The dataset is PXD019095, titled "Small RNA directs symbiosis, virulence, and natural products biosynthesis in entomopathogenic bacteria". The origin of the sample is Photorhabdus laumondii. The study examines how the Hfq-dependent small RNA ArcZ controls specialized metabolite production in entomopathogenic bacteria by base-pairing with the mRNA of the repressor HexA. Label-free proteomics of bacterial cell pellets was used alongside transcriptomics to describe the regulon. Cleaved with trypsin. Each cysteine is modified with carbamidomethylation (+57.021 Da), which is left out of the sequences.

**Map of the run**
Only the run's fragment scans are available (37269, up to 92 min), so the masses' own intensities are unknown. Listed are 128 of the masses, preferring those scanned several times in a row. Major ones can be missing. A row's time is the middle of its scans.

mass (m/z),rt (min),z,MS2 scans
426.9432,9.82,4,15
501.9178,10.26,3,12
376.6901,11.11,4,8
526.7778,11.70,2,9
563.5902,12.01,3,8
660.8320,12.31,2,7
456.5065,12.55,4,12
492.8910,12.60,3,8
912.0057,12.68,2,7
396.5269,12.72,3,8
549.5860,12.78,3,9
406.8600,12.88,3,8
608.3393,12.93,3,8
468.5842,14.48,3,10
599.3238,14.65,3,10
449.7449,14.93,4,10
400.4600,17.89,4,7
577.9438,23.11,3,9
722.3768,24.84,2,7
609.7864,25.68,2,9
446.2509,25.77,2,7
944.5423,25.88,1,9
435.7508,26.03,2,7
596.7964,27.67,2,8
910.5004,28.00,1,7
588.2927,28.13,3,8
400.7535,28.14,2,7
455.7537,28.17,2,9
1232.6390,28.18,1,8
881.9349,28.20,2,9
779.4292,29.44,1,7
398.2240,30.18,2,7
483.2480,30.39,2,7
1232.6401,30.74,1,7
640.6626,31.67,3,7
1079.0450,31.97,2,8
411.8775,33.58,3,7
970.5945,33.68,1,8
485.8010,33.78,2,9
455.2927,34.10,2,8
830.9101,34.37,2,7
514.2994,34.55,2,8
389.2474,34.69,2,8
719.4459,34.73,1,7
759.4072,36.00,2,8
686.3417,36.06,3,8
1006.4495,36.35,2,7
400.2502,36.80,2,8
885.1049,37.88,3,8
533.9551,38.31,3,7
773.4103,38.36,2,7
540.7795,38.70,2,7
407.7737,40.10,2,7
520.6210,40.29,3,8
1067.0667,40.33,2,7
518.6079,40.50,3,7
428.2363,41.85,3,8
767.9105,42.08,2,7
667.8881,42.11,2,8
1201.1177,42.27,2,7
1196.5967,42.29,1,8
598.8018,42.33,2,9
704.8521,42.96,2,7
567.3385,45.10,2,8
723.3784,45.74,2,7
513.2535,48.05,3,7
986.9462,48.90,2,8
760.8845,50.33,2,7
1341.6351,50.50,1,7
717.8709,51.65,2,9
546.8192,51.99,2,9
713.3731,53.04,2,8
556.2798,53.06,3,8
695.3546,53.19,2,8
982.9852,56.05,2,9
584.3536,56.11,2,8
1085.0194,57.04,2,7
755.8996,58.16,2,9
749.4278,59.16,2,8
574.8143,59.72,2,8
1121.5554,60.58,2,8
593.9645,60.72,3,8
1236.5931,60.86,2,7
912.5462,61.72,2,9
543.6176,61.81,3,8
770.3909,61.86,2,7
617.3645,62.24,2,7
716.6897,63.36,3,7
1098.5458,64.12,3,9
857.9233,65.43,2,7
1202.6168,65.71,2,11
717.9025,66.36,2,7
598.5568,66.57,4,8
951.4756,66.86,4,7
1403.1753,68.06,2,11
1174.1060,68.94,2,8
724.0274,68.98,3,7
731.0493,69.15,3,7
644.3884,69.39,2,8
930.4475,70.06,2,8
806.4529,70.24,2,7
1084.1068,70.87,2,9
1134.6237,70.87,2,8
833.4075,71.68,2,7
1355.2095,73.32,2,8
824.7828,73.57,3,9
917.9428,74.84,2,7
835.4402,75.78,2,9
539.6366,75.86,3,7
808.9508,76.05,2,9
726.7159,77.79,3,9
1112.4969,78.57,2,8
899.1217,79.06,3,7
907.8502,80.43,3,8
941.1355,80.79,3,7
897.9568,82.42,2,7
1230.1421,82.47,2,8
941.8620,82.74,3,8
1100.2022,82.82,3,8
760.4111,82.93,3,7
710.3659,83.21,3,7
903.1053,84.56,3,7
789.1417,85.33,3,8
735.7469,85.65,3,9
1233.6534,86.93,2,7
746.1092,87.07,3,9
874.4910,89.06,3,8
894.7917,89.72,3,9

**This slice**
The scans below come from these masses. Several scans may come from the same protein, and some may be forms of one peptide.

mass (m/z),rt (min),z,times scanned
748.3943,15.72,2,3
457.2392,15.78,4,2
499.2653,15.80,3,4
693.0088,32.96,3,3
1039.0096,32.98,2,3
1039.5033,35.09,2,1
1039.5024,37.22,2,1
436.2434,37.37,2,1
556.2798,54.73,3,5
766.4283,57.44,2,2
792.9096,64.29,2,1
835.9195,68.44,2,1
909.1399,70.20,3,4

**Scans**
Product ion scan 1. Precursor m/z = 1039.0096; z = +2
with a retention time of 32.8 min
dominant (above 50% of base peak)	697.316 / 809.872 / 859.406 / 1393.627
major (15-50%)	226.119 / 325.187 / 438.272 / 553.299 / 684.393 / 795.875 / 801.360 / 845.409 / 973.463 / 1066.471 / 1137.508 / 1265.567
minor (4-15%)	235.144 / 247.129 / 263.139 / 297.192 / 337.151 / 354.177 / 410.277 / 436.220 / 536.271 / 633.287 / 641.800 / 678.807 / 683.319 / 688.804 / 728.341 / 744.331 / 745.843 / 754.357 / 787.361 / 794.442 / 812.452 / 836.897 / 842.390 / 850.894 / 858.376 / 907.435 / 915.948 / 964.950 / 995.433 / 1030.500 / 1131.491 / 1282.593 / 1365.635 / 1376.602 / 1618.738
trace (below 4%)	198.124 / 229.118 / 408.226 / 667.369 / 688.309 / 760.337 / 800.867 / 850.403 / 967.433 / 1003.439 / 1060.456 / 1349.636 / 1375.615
Peptide matches:
- VYAGSEHNHAAQQPQVLDI: firm
Source protein: Large ribosomal subunit protein uL13 (rplM, Q7N078)
Peak labels:
ion	m/z
int QP-CO	198.124
int QP	226.119
y2-H2O	229.118
a2	235.144
y2	247.129
b2	263.139
int PQV	325.187
int QQP	354.177
int PQVL	438.272
int PQVLD	553.299
b12++	633.287
y6	684.393
b13-H2O++	688.309
b13-NH3++	688.804
b13++	697.316
b7	744.331
b14++	745.843
y7-H2O	794.442
b15-H2O++	800.867
b15-NH3++	801.360
b15++	809.872
y7	812.452
b16-H2O++	850.403
b16-NH3++	850.894
b8	858.376
b16++	859.406
b17-NH3++	907.435
b17++	915.948
b18-NH3++	964.950
a9	967.433
b18++	973.463
b9	995.433
precursor-NH3++	1030.500
b10	1066.471
b11	1137.508
b12	1265.567
a13	1365.635
b13-H2O	1375.615
b13-NH3	1376.602
b13	1393.627
b15	1618.738

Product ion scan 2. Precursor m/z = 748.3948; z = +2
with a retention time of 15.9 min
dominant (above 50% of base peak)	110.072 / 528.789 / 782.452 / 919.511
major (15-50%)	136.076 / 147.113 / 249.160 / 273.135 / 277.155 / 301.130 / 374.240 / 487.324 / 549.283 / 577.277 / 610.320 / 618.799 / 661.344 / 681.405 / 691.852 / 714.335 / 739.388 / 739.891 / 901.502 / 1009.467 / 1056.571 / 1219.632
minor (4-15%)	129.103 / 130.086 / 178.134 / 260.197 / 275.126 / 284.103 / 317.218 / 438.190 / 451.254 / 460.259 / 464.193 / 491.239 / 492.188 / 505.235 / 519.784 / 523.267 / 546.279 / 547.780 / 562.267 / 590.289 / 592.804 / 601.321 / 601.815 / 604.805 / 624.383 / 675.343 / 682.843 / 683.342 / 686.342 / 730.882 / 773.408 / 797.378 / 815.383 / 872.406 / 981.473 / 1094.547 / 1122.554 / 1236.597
Peptide matches:
- IYYHHTGHIGGIK: firm
Source protein: Large ribosomal subunit protein uL13 (rplM, Q7N078)
Peak labels:
ion	m/z
immonium H	110.072
y1-H2O	129.103
y1-NH3	130.086
immonium Y	136.076
y1	147.113
a2	249.160
y2	260.197
int YH-CO	273.135
int HH	275.126
b2	277.155
int YH	301.130
y3	317.218
y4	374.240
int YHH	438.190
y9-H2O++	451.254
y9++	460.259
int YYH	464.193
y5	487.324
b8++	505.235
y10-H2O++	519.784
y10++	528.789
a4	549.283
b4	577.277
b10++	590.289
y11-H2O++	601.321
y11-H2O++ iso1	601.815
y11++	610.320
b11++	618.799
y6	624.383
b12++	675.343
y7	681.405
y12-H2O++	682.843
y12-NH3++	683.342
a5	686.342
y12++	691.852
b5	714.335
precursor-H2O++	739.388
precursor-H2O++ iso1	739.891
y8	782.452
b6-H2O	797.378
b6	815.383
b7	872.406
y9-H2O	901.502
y9	919.511
a8	981.473
b8	1009.467
y10	1056.571
a9	1094.547
b9	1122.554
y11	1219.632
b11	1236.597

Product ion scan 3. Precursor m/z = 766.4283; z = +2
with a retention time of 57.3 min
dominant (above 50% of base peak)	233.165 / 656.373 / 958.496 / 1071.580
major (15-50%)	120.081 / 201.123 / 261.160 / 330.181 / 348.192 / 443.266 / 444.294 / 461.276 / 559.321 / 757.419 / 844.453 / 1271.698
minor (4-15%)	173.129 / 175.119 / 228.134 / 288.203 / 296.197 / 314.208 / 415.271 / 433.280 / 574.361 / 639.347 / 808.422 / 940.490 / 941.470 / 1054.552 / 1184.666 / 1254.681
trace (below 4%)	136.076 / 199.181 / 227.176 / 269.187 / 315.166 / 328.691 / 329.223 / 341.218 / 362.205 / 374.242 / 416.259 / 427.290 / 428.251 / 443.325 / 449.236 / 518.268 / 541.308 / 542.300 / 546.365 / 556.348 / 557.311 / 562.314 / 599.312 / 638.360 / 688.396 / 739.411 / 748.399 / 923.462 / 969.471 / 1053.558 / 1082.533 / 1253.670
Peptide matches: no reliable match

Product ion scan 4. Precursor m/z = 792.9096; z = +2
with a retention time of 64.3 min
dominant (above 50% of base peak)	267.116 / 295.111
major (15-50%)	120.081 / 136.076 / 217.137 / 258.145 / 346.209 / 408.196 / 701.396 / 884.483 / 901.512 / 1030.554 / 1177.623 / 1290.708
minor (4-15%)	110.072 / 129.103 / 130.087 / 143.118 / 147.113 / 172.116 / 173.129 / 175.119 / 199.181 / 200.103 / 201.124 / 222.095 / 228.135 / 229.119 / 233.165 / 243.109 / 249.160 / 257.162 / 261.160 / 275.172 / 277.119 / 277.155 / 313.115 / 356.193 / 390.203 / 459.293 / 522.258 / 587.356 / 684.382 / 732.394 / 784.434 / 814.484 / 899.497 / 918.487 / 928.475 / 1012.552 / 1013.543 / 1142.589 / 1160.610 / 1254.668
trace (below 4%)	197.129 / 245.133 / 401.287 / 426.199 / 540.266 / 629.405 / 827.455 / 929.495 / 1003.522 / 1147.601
Peptide matches:
- MYLFESLNQLAQK: firm
Source protein: guanosine-3',5'-bis(diphosphate) 3'-diphosphatase (spoT, A0A6L9JLL6)
Peak labels:
ion	m/z
immonium F	120.081
y1-H2O	129.103
y1-NH3	130.087
immonium Y	136.076
y1	147.113
int SL-CO	173.129
int AQ	200.103
int SL	201.124
int LN	228.135
int LF-CO	233.165
int NQ	243.109
int YL-CO	249.160
y2-H2O	257.162
y2-NH3	258.145
int LF	261.160
a2	267.116
y2	275.172
int FE	277.119
int YL	277.155
b2	295.111
y3	346.209
int LNQ	356.193
int LFE	390.203
b3	408.196
y4	459.293
y5	587.356
y6	701.396
y7	814.484
y8-NH3	884.483
y8	901.512
y9-H2O	1012.552
y9-H2O iso1	1013.543
y9	1030.554
y10	1177.623
y11	1290.708

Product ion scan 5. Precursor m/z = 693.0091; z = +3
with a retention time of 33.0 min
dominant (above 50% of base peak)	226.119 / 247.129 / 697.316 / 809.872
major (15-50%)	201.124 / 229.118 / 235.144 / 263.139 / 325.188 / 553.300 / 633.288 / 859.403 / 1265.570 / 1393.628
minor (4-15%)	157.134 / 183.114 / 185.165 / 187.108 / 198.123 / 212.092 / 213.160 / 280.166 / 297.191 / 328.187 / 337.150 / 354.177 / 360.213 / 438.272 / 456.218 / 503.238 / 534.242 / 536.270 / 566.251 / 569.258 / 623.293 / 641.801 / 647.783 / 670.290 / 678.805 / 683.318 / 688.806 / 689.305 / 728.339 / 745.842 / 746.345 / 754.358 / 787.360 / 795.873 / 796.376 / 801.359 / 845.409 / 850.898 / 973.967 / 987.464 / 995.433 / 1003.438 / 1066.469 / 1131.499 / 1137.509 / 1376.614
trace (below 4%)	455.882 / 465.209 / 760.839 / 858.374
The same neutral mass as scan 1, in a different charge state and at about the same time. Recurring here: scan 1's b12, b12++, b13, b13++, b14++, b15++, b16++ and y2.
Peptide matches:
- VYAGSEHNHAAQQPQVLDI: firm
Source protein: Large ribosomal subunit protein uL13 (rplM, Q7N078)
Peak labels:
ion	m/z
int VL-CO	185.165
int QP-CO	198.123
int VL	213.160
int QP	226.119
y2-H2O	229.118
a2	235.144
y2	247.129
b2	263.139
int PQV	325.188
int VLD	328.187
int QQP	354.177
y3	360.213
int PQVL	438.272
int PQVLD	553.300
b11++	569.258
b12++	633.288
b13-NH3++	688.806
b13-NH3++ iso1	689.305
b13++	697.316
b14++	745.842
b14++ iso1	746.345
b15-NH3++	801.359
b15++	809.872
b16-NH3++	850.898
b8	858.374
b16++	859.403
b9	995.433
b10	1066.469
b11	1137.509
b12	1265.570
b13	1393.628

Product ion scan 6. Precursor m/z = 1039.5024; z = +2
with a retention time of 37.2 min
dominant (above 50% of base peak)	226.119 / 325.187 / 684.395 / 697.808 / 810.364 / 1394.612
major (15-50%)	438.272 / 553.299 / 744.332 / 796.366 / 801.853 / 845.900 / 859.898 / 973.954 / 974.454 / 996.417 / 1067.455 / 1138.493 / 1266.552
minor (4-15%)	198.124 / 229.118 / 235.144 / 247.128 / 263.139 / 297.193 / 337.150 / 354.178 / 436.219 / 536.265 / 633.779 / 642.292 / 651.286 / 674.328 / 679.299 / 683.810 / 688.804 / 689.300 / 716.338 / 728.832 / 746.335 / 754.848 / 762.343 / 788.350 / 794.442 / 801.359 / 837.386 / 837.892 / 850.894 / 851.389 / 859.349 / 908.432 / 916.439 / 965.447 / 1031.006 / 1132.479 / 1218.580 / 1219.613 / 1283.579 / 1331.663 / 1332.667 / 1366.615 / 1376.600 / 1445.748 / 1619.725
Compared with scan 5, the neutral mass is about 0.98 Da heavier. Shared peaks include scan 5's b2 and y2. Shifted by that mass, divided by the ion's charge: scan 5's b9 to 996.417, b10 to 1067.455, b11 to 1138.493, b12 to 1266.552, b12++ to 633.779.
Peptide matches:
- VYAGSEHN(+0.98)HAAQQPQVLDI: firm
Source protein: Large ribosomal subunit protein uL13 (rplM, Q7N078)
Peak labels:
ion	m/z
int QP-CO	198.124
int QP	226.119
y2-H2O	229.118
a2	235.144
y2	247.128
b2	263.139
int PQV	325.187
int QQP	354.178
int PQVL	438.272
int PQVLD	553.299
b12++	633.779
y6	684.395
b13-H2O++	688.804
b13-NH3++	689.300
b13++	697.808
a7	716.338
b7	744.332
b14++	746.335
y7-H2O	794.442
b15-H2O++	801.359
b15-NH3++	801.853
b15++	810.364
b16-H2O++	850.894
b16-NH3++	851.389
b16++	859.898
y17++	908.432
b17++	916.439
b18-NH3++	965.447
b18++	973.954
b18++ iso1	974.454
b9	996.417
b10	1067.455
b11	1138.493
b12	1266.552
a13	1366.615
b13-H2O	1376.600
b13	1394.612
b15	1619.725

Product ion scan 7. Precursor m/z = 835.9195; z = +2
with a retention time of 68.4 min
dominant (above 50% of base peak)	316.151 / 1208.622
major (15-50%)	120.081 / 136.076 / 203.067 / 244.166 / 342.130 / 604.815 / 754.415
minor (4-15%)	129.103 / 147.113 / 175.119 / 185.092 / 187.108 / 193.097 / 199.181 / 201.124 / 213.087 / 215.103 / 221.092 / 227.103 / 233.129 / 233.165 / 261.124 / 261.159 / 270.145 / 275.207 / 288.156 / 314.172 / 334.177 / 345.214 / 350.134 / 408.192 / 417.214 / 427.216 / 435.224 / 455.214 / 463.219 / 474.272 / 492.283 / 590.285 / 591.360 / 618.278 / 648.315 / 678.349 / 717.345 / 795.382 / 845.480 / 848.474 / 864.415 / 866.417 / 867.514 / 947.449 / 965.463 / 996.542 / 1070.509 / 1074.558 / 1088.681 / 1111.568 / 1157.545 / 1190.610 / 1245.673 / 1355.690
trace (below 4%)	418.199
Peptide matches:
- SDLFPDEIYVFTPK: firm
Source protein: guanosine-3',5'-bis(diphosphate) 3'-diphosphatase (spoT, A0A6L9JLL6)
Peak labels:
ion	m/z
immonium F	120.081
y1-H2O	129.103
immonium Y	136.076
y1	147.113
int PD-CO	185.092
b2	203.067
int PD	213.087
int LF-CO	233.165
y2	244.166
int LF	261.159
a3	288.156
b3	316.151
int PDE	342.130
y3	345.214
a4	435.224
int PDEI	455.214
b4	463.219
y4-H2O	474.272
y4	492.283
y10++	604.815
int PDEIY	618.278
y11++	678.349
int PDEIYV	717.345
y6	754.415
y8	996.542
y9	1111.568
y10-H2O	1190.610
y10	1208.622
y11	1355.690

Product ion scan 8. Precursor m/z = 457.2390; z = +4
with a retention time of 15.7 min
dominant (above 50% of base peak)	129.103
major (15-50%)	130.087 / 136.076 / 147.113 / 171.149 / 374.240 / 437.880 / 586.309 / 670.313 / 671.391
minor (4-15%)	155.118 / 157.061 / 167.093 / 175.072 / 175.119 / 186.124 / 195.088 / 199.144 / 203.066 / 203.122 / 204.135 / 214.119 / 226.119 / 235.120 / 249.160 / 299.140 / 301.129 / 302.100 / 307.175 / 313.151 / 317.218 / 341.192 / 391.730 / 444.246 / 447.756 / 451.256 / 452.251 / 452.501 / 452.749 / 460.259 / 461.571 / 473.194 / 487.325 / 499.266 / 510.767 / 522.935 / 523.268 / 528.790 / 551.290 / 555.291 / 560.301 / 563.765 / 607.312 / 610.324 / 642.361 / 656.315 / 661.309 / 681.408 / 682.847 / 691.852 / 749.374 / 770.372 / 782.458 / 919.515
Compared with scan 2, the neutral mass is about 330.15 Da heavier. Recurring here: scan 2's y5, y7, y8, y9, y9++, y10++, y11++ and y12++. Moved by the same mass, divided by the ion's charge: scan 2's b2 to 607.312 (b5 here), b8++ to 670.313 (b11++ here).
Peptide matches:
- SDKIYYHHTGHIGGIK: firm
Source protein: Large ribosomal subunit protein uL13 (rplM, Q7N078)
Peak labels:
ion	m/z
y1-H2O	129.103
y1-NH3	130.087
immonium Y	136.076
y1	147.113
int GH-CO	167.093
a2	175.072
int GH	195.088
b2	203.066
int YH	301.129
y9+++	307.175
b3-H2O	313.151
y3	317.218
y4	374.240
y8++	391.730
b4	444.246
y9-H2O++	451.256
y9++	460.259
y12+++	461.571
y5	487.325
y13+++	499.266
y10++	528.790
b5	607.312
y11++	610.324
b11-H2O++	661.309
b11++	670.313
y7	681.408
y12-H2O++	682.847
y12++	691.852
b6	770.372
y8	782.458
y9	919.515

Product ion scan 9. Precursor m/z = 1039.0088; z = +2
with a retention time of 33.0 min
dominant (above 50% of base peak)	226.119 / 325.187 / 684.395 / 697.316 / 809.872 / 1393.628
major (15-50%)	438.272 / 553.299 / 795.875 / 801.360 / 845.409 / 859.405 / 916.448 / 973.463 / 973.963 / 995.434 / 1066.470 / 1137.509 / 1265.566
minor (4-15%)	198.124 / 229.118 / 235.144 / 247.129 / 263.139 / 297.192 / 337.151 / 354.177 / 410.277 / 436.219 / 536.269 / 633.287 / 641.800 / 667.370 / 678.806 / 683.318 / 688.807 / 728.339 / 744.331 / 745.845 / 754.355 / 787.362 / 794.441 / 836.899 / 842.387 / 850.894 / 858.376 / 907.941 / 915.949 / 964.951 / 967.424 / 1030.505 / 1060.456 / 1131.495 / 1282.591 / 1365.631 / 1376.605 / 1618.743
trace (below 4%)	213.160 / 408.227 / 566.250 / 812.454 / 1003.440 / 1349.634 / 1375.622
Same precursor as scan 1 and at about the same time. Shared peaks include that scan's b15, b15++, b16++, b17++, b18++, y2, y6 and y7.
Peptide matches:
- VYAGSEHNHAAQQPQVLDI: firm
Source protein: Large ribosomal subunit protein uL13 (rplM, Q7N078)
Peak labels:
ion	m/z
int QP-CO	198.124
int VL	213.160
int QP	226.119
y2-H2O	229.118
a2	235.144
y2	247.129
b2	263.139
int PQV	325.187
int QQP	354.177
int PQVL	438.272
int PQVLD	553.299
b12++	633.287
y6	684.395
b13-NH3++	688.807
b13++	697.316
b7	744.331
b14++	745.845
y7-H2O	794.441
b15-NH3++	801.360
b15++	809.872
y7	812.454
b16-NH3++	850.894
b8	858.376
b16++	859.405
y17++	907.941
b17++	915.949
b17++ iso1	916.448
b18-NH3++	964.951
b18++	973.463
b18++ iso1	973.963
b9	995.434
precursor-NH3++	1030.505
b10	1066.470
b11	1137.509
b12	1265.566
a13	1365.631
b13-H2O	1375.622
b13-NH3	1376.605
b13	1393.628
b15	1618.743

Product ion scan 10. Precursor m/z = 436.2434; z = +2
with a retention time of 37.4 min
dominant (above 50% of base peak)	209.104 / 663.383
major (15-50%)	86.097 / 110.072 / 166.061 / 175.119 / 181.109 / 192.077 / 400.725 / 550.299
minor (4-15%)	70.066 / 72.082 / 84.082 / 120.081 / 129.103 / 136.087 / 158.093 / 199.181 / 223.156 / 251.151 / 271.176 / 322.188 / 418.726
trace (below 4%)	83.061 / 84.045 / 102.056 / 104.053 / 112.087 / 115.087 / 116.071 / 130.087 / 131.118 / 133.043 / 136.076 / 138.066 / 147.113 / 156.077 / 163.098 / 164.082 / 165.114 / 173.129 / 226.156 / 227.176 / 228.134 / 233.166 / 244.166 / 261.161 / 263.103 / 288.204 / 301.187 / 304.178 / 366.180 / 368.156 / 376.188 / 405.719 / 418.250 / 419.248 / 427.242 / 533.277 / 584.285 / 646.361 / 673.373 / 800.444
Peptide matches: unidentified

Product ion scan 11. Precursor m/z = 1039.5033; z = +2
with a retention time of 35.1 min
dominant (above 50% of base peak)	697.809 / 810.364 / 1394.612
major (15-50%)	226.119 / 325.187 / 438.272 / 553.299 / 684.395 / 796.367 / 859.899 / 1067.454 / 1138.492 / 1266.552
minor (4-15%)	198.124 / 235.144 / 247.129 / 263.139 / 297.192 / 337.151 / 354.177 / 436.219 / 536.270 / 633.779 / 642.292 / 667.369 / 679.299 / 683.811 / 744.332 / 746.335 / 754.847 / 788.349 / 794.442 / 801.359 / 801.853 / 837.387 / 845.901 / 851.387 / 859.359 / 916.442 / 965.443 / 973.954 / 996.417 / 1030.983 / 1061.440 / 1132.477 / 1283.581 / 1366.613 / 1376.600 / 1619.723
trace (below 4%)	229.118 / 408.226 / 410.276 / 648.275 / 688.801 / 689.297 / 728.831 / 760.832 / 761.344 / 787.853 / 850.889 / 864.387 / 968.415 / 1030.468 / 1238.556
Same precursor as scan 6, but 2 min earlier. Recurring here: that scan's b14++, b15, b15++, b16++, b17++, b18++, y2 and y6.
Peptide matches:
- VYAGSEHN(+0.98)HAAQQPQVLDI: firm
Source protein: Large ribosomal subunit protein uL13 (rplM, Q7N078)
Peak labels:
ion	m/z
int QP-CO	198.124
int QP	226.119
y2-H2O	229.118
a2	235.144
y2	247.129
b2	263.139
int PQV	325.187
int QQP	354.177
int PQVL	438.272
int PQVLD	553.299
b12++	633.779
y6-NH3	667.369
y6	684.395
b13-H2O++	688.801
b13-NH3++	689.297
b13++	697.809
b7	744.332
b14++	746.335
y7-H2O	794.442
b15-H2O++	801.359
b15-NH3++	801.853
b15++	810.364
b16-H2O++	850.889
b16-NH3++	851.387
b8	859.359
b16++	859.899
b17++	916.442
b18-NH3++	965.443
a9	968.415
b18++	973.954
b9	996.417
precursor-NH3++	1030.983
b10	1067.454
b11	1138.492
a12	1238.556
b12	1266.552
a13	1366.613
b13-H2O	1376.600
b13	1394.612
b15	1619.723

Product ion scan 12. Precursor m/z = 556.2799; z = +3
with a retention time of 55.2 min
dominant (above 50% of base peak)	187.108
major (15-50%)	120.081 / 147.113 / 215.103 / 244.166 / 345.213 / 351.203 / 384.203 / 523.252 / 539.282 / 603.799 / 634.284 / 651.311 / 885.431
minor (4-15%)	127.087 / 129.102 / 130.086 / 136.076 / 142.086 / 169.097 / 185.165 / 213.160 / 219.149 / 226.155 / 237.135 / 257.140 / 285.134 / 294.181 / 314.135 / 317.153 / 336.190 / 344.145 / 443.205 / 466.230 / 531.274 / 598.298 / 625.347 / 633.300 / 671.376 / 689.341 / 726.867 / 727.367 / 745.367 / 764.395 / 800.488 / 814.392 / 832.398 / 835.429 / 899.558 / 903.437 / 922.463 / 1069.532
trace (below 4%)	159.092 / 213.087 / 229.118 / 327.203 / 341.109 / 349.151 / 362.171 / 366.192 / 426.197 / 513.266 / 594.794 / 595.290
Peptide matches: unknown

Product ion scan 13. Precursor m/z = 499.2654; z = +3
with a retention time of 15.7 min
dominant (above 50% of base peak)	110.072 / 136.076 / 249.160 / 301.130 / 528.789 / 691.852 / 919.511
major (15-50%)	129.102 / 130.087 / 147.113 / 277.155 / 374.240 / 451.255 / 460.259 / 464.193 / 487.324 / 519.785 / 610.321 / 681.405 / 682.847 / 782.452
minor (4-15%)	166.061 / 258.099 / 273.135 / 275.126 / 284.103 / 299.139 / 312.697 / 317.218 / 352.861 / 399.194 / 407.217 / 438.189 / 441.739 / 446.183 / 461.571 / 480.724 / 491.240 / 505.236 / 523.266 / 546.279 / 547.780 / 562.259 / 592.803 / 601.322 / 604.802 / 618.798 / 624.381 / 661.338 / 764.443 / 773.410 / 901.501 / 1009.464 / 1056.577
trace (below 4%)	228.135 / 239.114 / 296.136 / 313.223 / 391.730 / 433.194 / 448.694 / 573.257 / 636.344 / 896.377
Same neutral mass as scan 2, in a different charge state and at about the same time. The peaks in common include scan 2's y7, y8, y9, y9++, y10, y10++, y11++ and y12++.
Peptide matches:
- IYYHHTGHIGGIK: firm
Source protein: Large ribosomal subunit protein uL13 (rplM, Q7N078)
Peak labels:
ion	m/z
immonium H	110.072
y1-H2O	129.102
y1-NH3	130.087
immonium Y	136.076
y1	147.113
int IGG	228.135
int HT	239.114
a2	249.160
int YH-CO	273.135
int HH	275.126
b2	277.155
int HTG	296.136
int YH	301.130
y6++	312.697
y3	317.218
y10+++	352.861
y4	374.240
y8++	391.730
b6-H2O++	399.194
y11+++	407.217
int HHTG	433.194
int YHH	438.189
y9-H2O++	451.255
y9++	460.259
y12+++	461.571
int YYH	464.193
y5	487.324
b8++	505.236
y10-H2O++	519.785
y10++	528.789
y11++	610.321
b11++	618.798
y6	624.381
y7	681.405
y12-H2O++	682.847
y12++	691.852
y8-H2O	764.443
y8	782.452
y9-H2O	901.501
y9	919.511
b8	1009.464
y10	1056.577

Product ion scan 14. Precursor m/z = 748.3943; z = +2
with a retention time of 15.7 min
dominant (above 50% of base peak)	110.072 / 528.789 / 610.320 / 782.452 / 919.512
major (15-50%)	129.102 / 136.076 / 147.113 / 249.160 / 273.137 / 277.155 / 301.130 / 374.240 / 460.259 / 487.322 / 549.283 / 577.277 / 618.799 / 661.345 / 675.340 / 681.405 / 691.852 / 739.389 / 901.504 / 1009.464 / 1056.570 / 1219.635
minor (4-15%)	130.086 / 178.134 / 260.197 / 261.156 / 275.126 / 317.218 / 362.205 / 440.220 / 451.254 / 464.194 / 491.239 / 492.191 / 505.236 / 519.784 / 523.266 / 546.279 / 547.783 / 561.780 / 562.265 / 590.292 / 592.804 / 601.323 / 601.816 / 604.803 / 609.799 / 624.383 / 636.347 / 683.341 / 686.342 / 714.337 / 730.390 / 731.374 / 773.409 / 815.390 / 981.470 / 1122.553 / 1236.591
Same neutral mass as scan 13, at another charge and at about the same time. Recurring here: scan 13's y7, y8, y9, y9++, y10, y10++, y11++ and y12++.
Peptide matches:
- IYYHHTGHIGGIK: firm
Source protein: Large ribosomal subunit protein uL13 (rplM, Q7N078)
Peak labels:
ion	m/z
immonium H	110.072
y1-H2O	129.102
y1-NH3	130.086
immonium Y	136.076
y1	147.113
a2	249.160
y2	260.197
int YH-CO	273.137
int HH	275.126
b2	277.155
int YH	301.130
y3	317.218
y4	374.240
b3	440.220
y9-H2O++	451.254
y9++	460.259
int YYH	464.194
y5	487.322
b8++	505.236
y10-H2O++	519.784
y10++	528.789
a4	549.283
b9++	561.780
b4	577.277
b10++	590.292
b11-H2O++	609.799
y11++	610.320
b11++	618.799
y6	624.383
b12++	675.340
y7	681.405
y12-NH3++	683.341
a5	686.342
y12++	691.852
b5	714.337
precursor-H2O++	739.389
y8	782.452
b6	815.390
y9-H2O	901.504
y9	919.512
a8	981.470
b8	1009.464
y10	1056.570
b9	1122.553
y11	1219.635
b11	1236.591

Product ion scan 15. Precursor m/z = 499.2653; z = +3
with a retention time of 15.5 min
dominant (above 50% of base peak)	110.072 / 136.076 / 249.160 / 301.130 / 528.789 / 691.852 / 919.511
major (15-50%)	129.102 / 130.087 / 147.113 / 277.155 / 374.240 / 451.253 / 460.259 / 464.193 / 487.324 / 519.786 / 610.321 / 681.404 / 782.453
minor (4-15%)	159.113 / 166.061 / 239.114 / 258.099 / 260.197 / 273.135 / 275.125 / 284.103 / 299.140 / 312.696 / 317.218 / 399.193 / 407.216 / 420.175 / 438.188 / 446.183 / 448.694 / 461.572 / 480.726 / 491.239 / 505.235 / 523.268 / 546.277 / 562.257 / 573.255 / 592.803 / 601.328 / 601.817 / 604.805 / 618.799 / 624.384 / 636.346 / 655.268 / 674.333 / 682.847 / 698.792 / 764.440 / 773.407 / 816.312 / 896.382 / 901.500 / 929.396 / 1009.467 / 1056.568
The same neutral mass as scan 14, at another charge and at about the same time. The peaks in common include scan 14's y7, y8, y9, y9++, y10, y10++, y11++ and y12++.
Peptide matches:
- IYYHHTGHIGGIK: firm
Source protein: Large ribosomal subunit protein uL13 (rplM, Q7N078)
Peak labels:
ion	m/z
immonium H	110.072
y1-H2O	129.102
y1-NH3	130.087
immonium Y	136.076
y1	147.113
y3++	159.113
int HT	239.114
a2	249.160
y2	260.197
int YH-CO	273.135
int HH	275.125
b2	277.155
int YH	301.130
y6++	312.696
y3	317.218
y4	374.240
b6-H2O++	399.193
y11+++	407.216
int YHH	438.188
y9-H2O++	451.253
y9++	460.259
y12+++	461.572
int YYH	464.193
y5	487.324
b8++	505.235
y10-H2O++	519.786
y10++	528.789
y11++	610.321
b11++	618.799
y6	624.384
y7	681.404
y12-H2O++	682.847
y12++	691.852
y8-H2O	764.440
y8	782.453
y9-H2O	901.500
y9	919.511
b8	1009.467
y10	1056.568

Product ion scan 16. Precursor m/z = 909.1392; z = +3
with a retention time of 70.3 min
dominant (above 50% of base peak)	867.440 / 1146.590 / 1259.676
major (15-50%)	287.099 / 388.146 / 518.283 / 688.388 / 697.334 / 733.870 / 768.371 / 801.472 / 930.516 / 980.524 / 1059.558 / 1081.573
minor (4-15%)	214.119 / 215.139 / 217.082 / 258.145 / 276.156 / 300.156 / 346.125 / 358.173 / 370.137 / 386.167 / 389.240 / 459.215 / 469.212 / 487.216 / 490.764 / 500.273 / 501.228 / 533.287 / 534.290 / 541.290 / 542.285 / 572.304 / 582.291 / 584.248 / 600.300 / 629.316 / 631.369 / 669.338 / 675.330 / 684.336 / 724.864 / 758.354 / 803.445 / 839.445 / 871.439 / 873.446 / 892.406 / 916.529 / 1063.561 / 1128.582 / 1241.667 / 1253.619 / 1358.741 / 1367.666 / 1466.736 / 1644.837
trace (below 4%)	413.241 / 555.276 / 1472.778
Peptide matches: no reliable match

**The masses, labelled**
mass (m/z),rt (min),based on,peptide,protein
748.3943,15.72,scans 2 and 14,IYYHHTGHIGGIK,rplM
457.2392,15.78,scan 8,SDKIYYHHTGHIGGIK,rplM
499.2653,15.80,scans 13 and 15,IYYHHTGHIGGIK,rplM
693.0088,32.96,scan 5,VYAGSEHNHAAQQPQVLDI,rplM
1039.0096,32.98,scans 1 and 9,VYAGSEHNHAAQQPQVLDI,rplM
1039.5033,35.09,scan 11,VYAGSEHN(+0.98)HAAQQPQVLDI,rplM
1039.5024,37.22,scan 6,VYAGSEHN(+0.98)HAAQQPQVLDI,rplM
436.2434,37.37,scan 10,unassigned,-
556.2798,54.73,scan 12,unassigned,-
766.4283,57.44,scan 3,unassigned,-
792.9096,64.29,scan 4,MYLFESLNQLAQK,spoT
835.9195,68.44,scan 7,SDLFPDEIYVFTPK,spoT
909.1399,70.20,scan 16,unassigned,-

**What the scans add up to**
- Scans 1, 2, 5, 6, 8, 9, 11, 13, 14 and 15: 3 peptides of Large ribosomal subunit protein uL13 (rplM, Q7N078). These scans cover residues 70-85 and 124-142 of its 142 residues.
- Scans 4 and 7: 2 peptides of guanosine-3',5'-bis(diphosphate) 3'-diphosphatase (spoT, A0A6L9JLL6). These scans cover residues 1-13 and 381-394 of its 705 residues.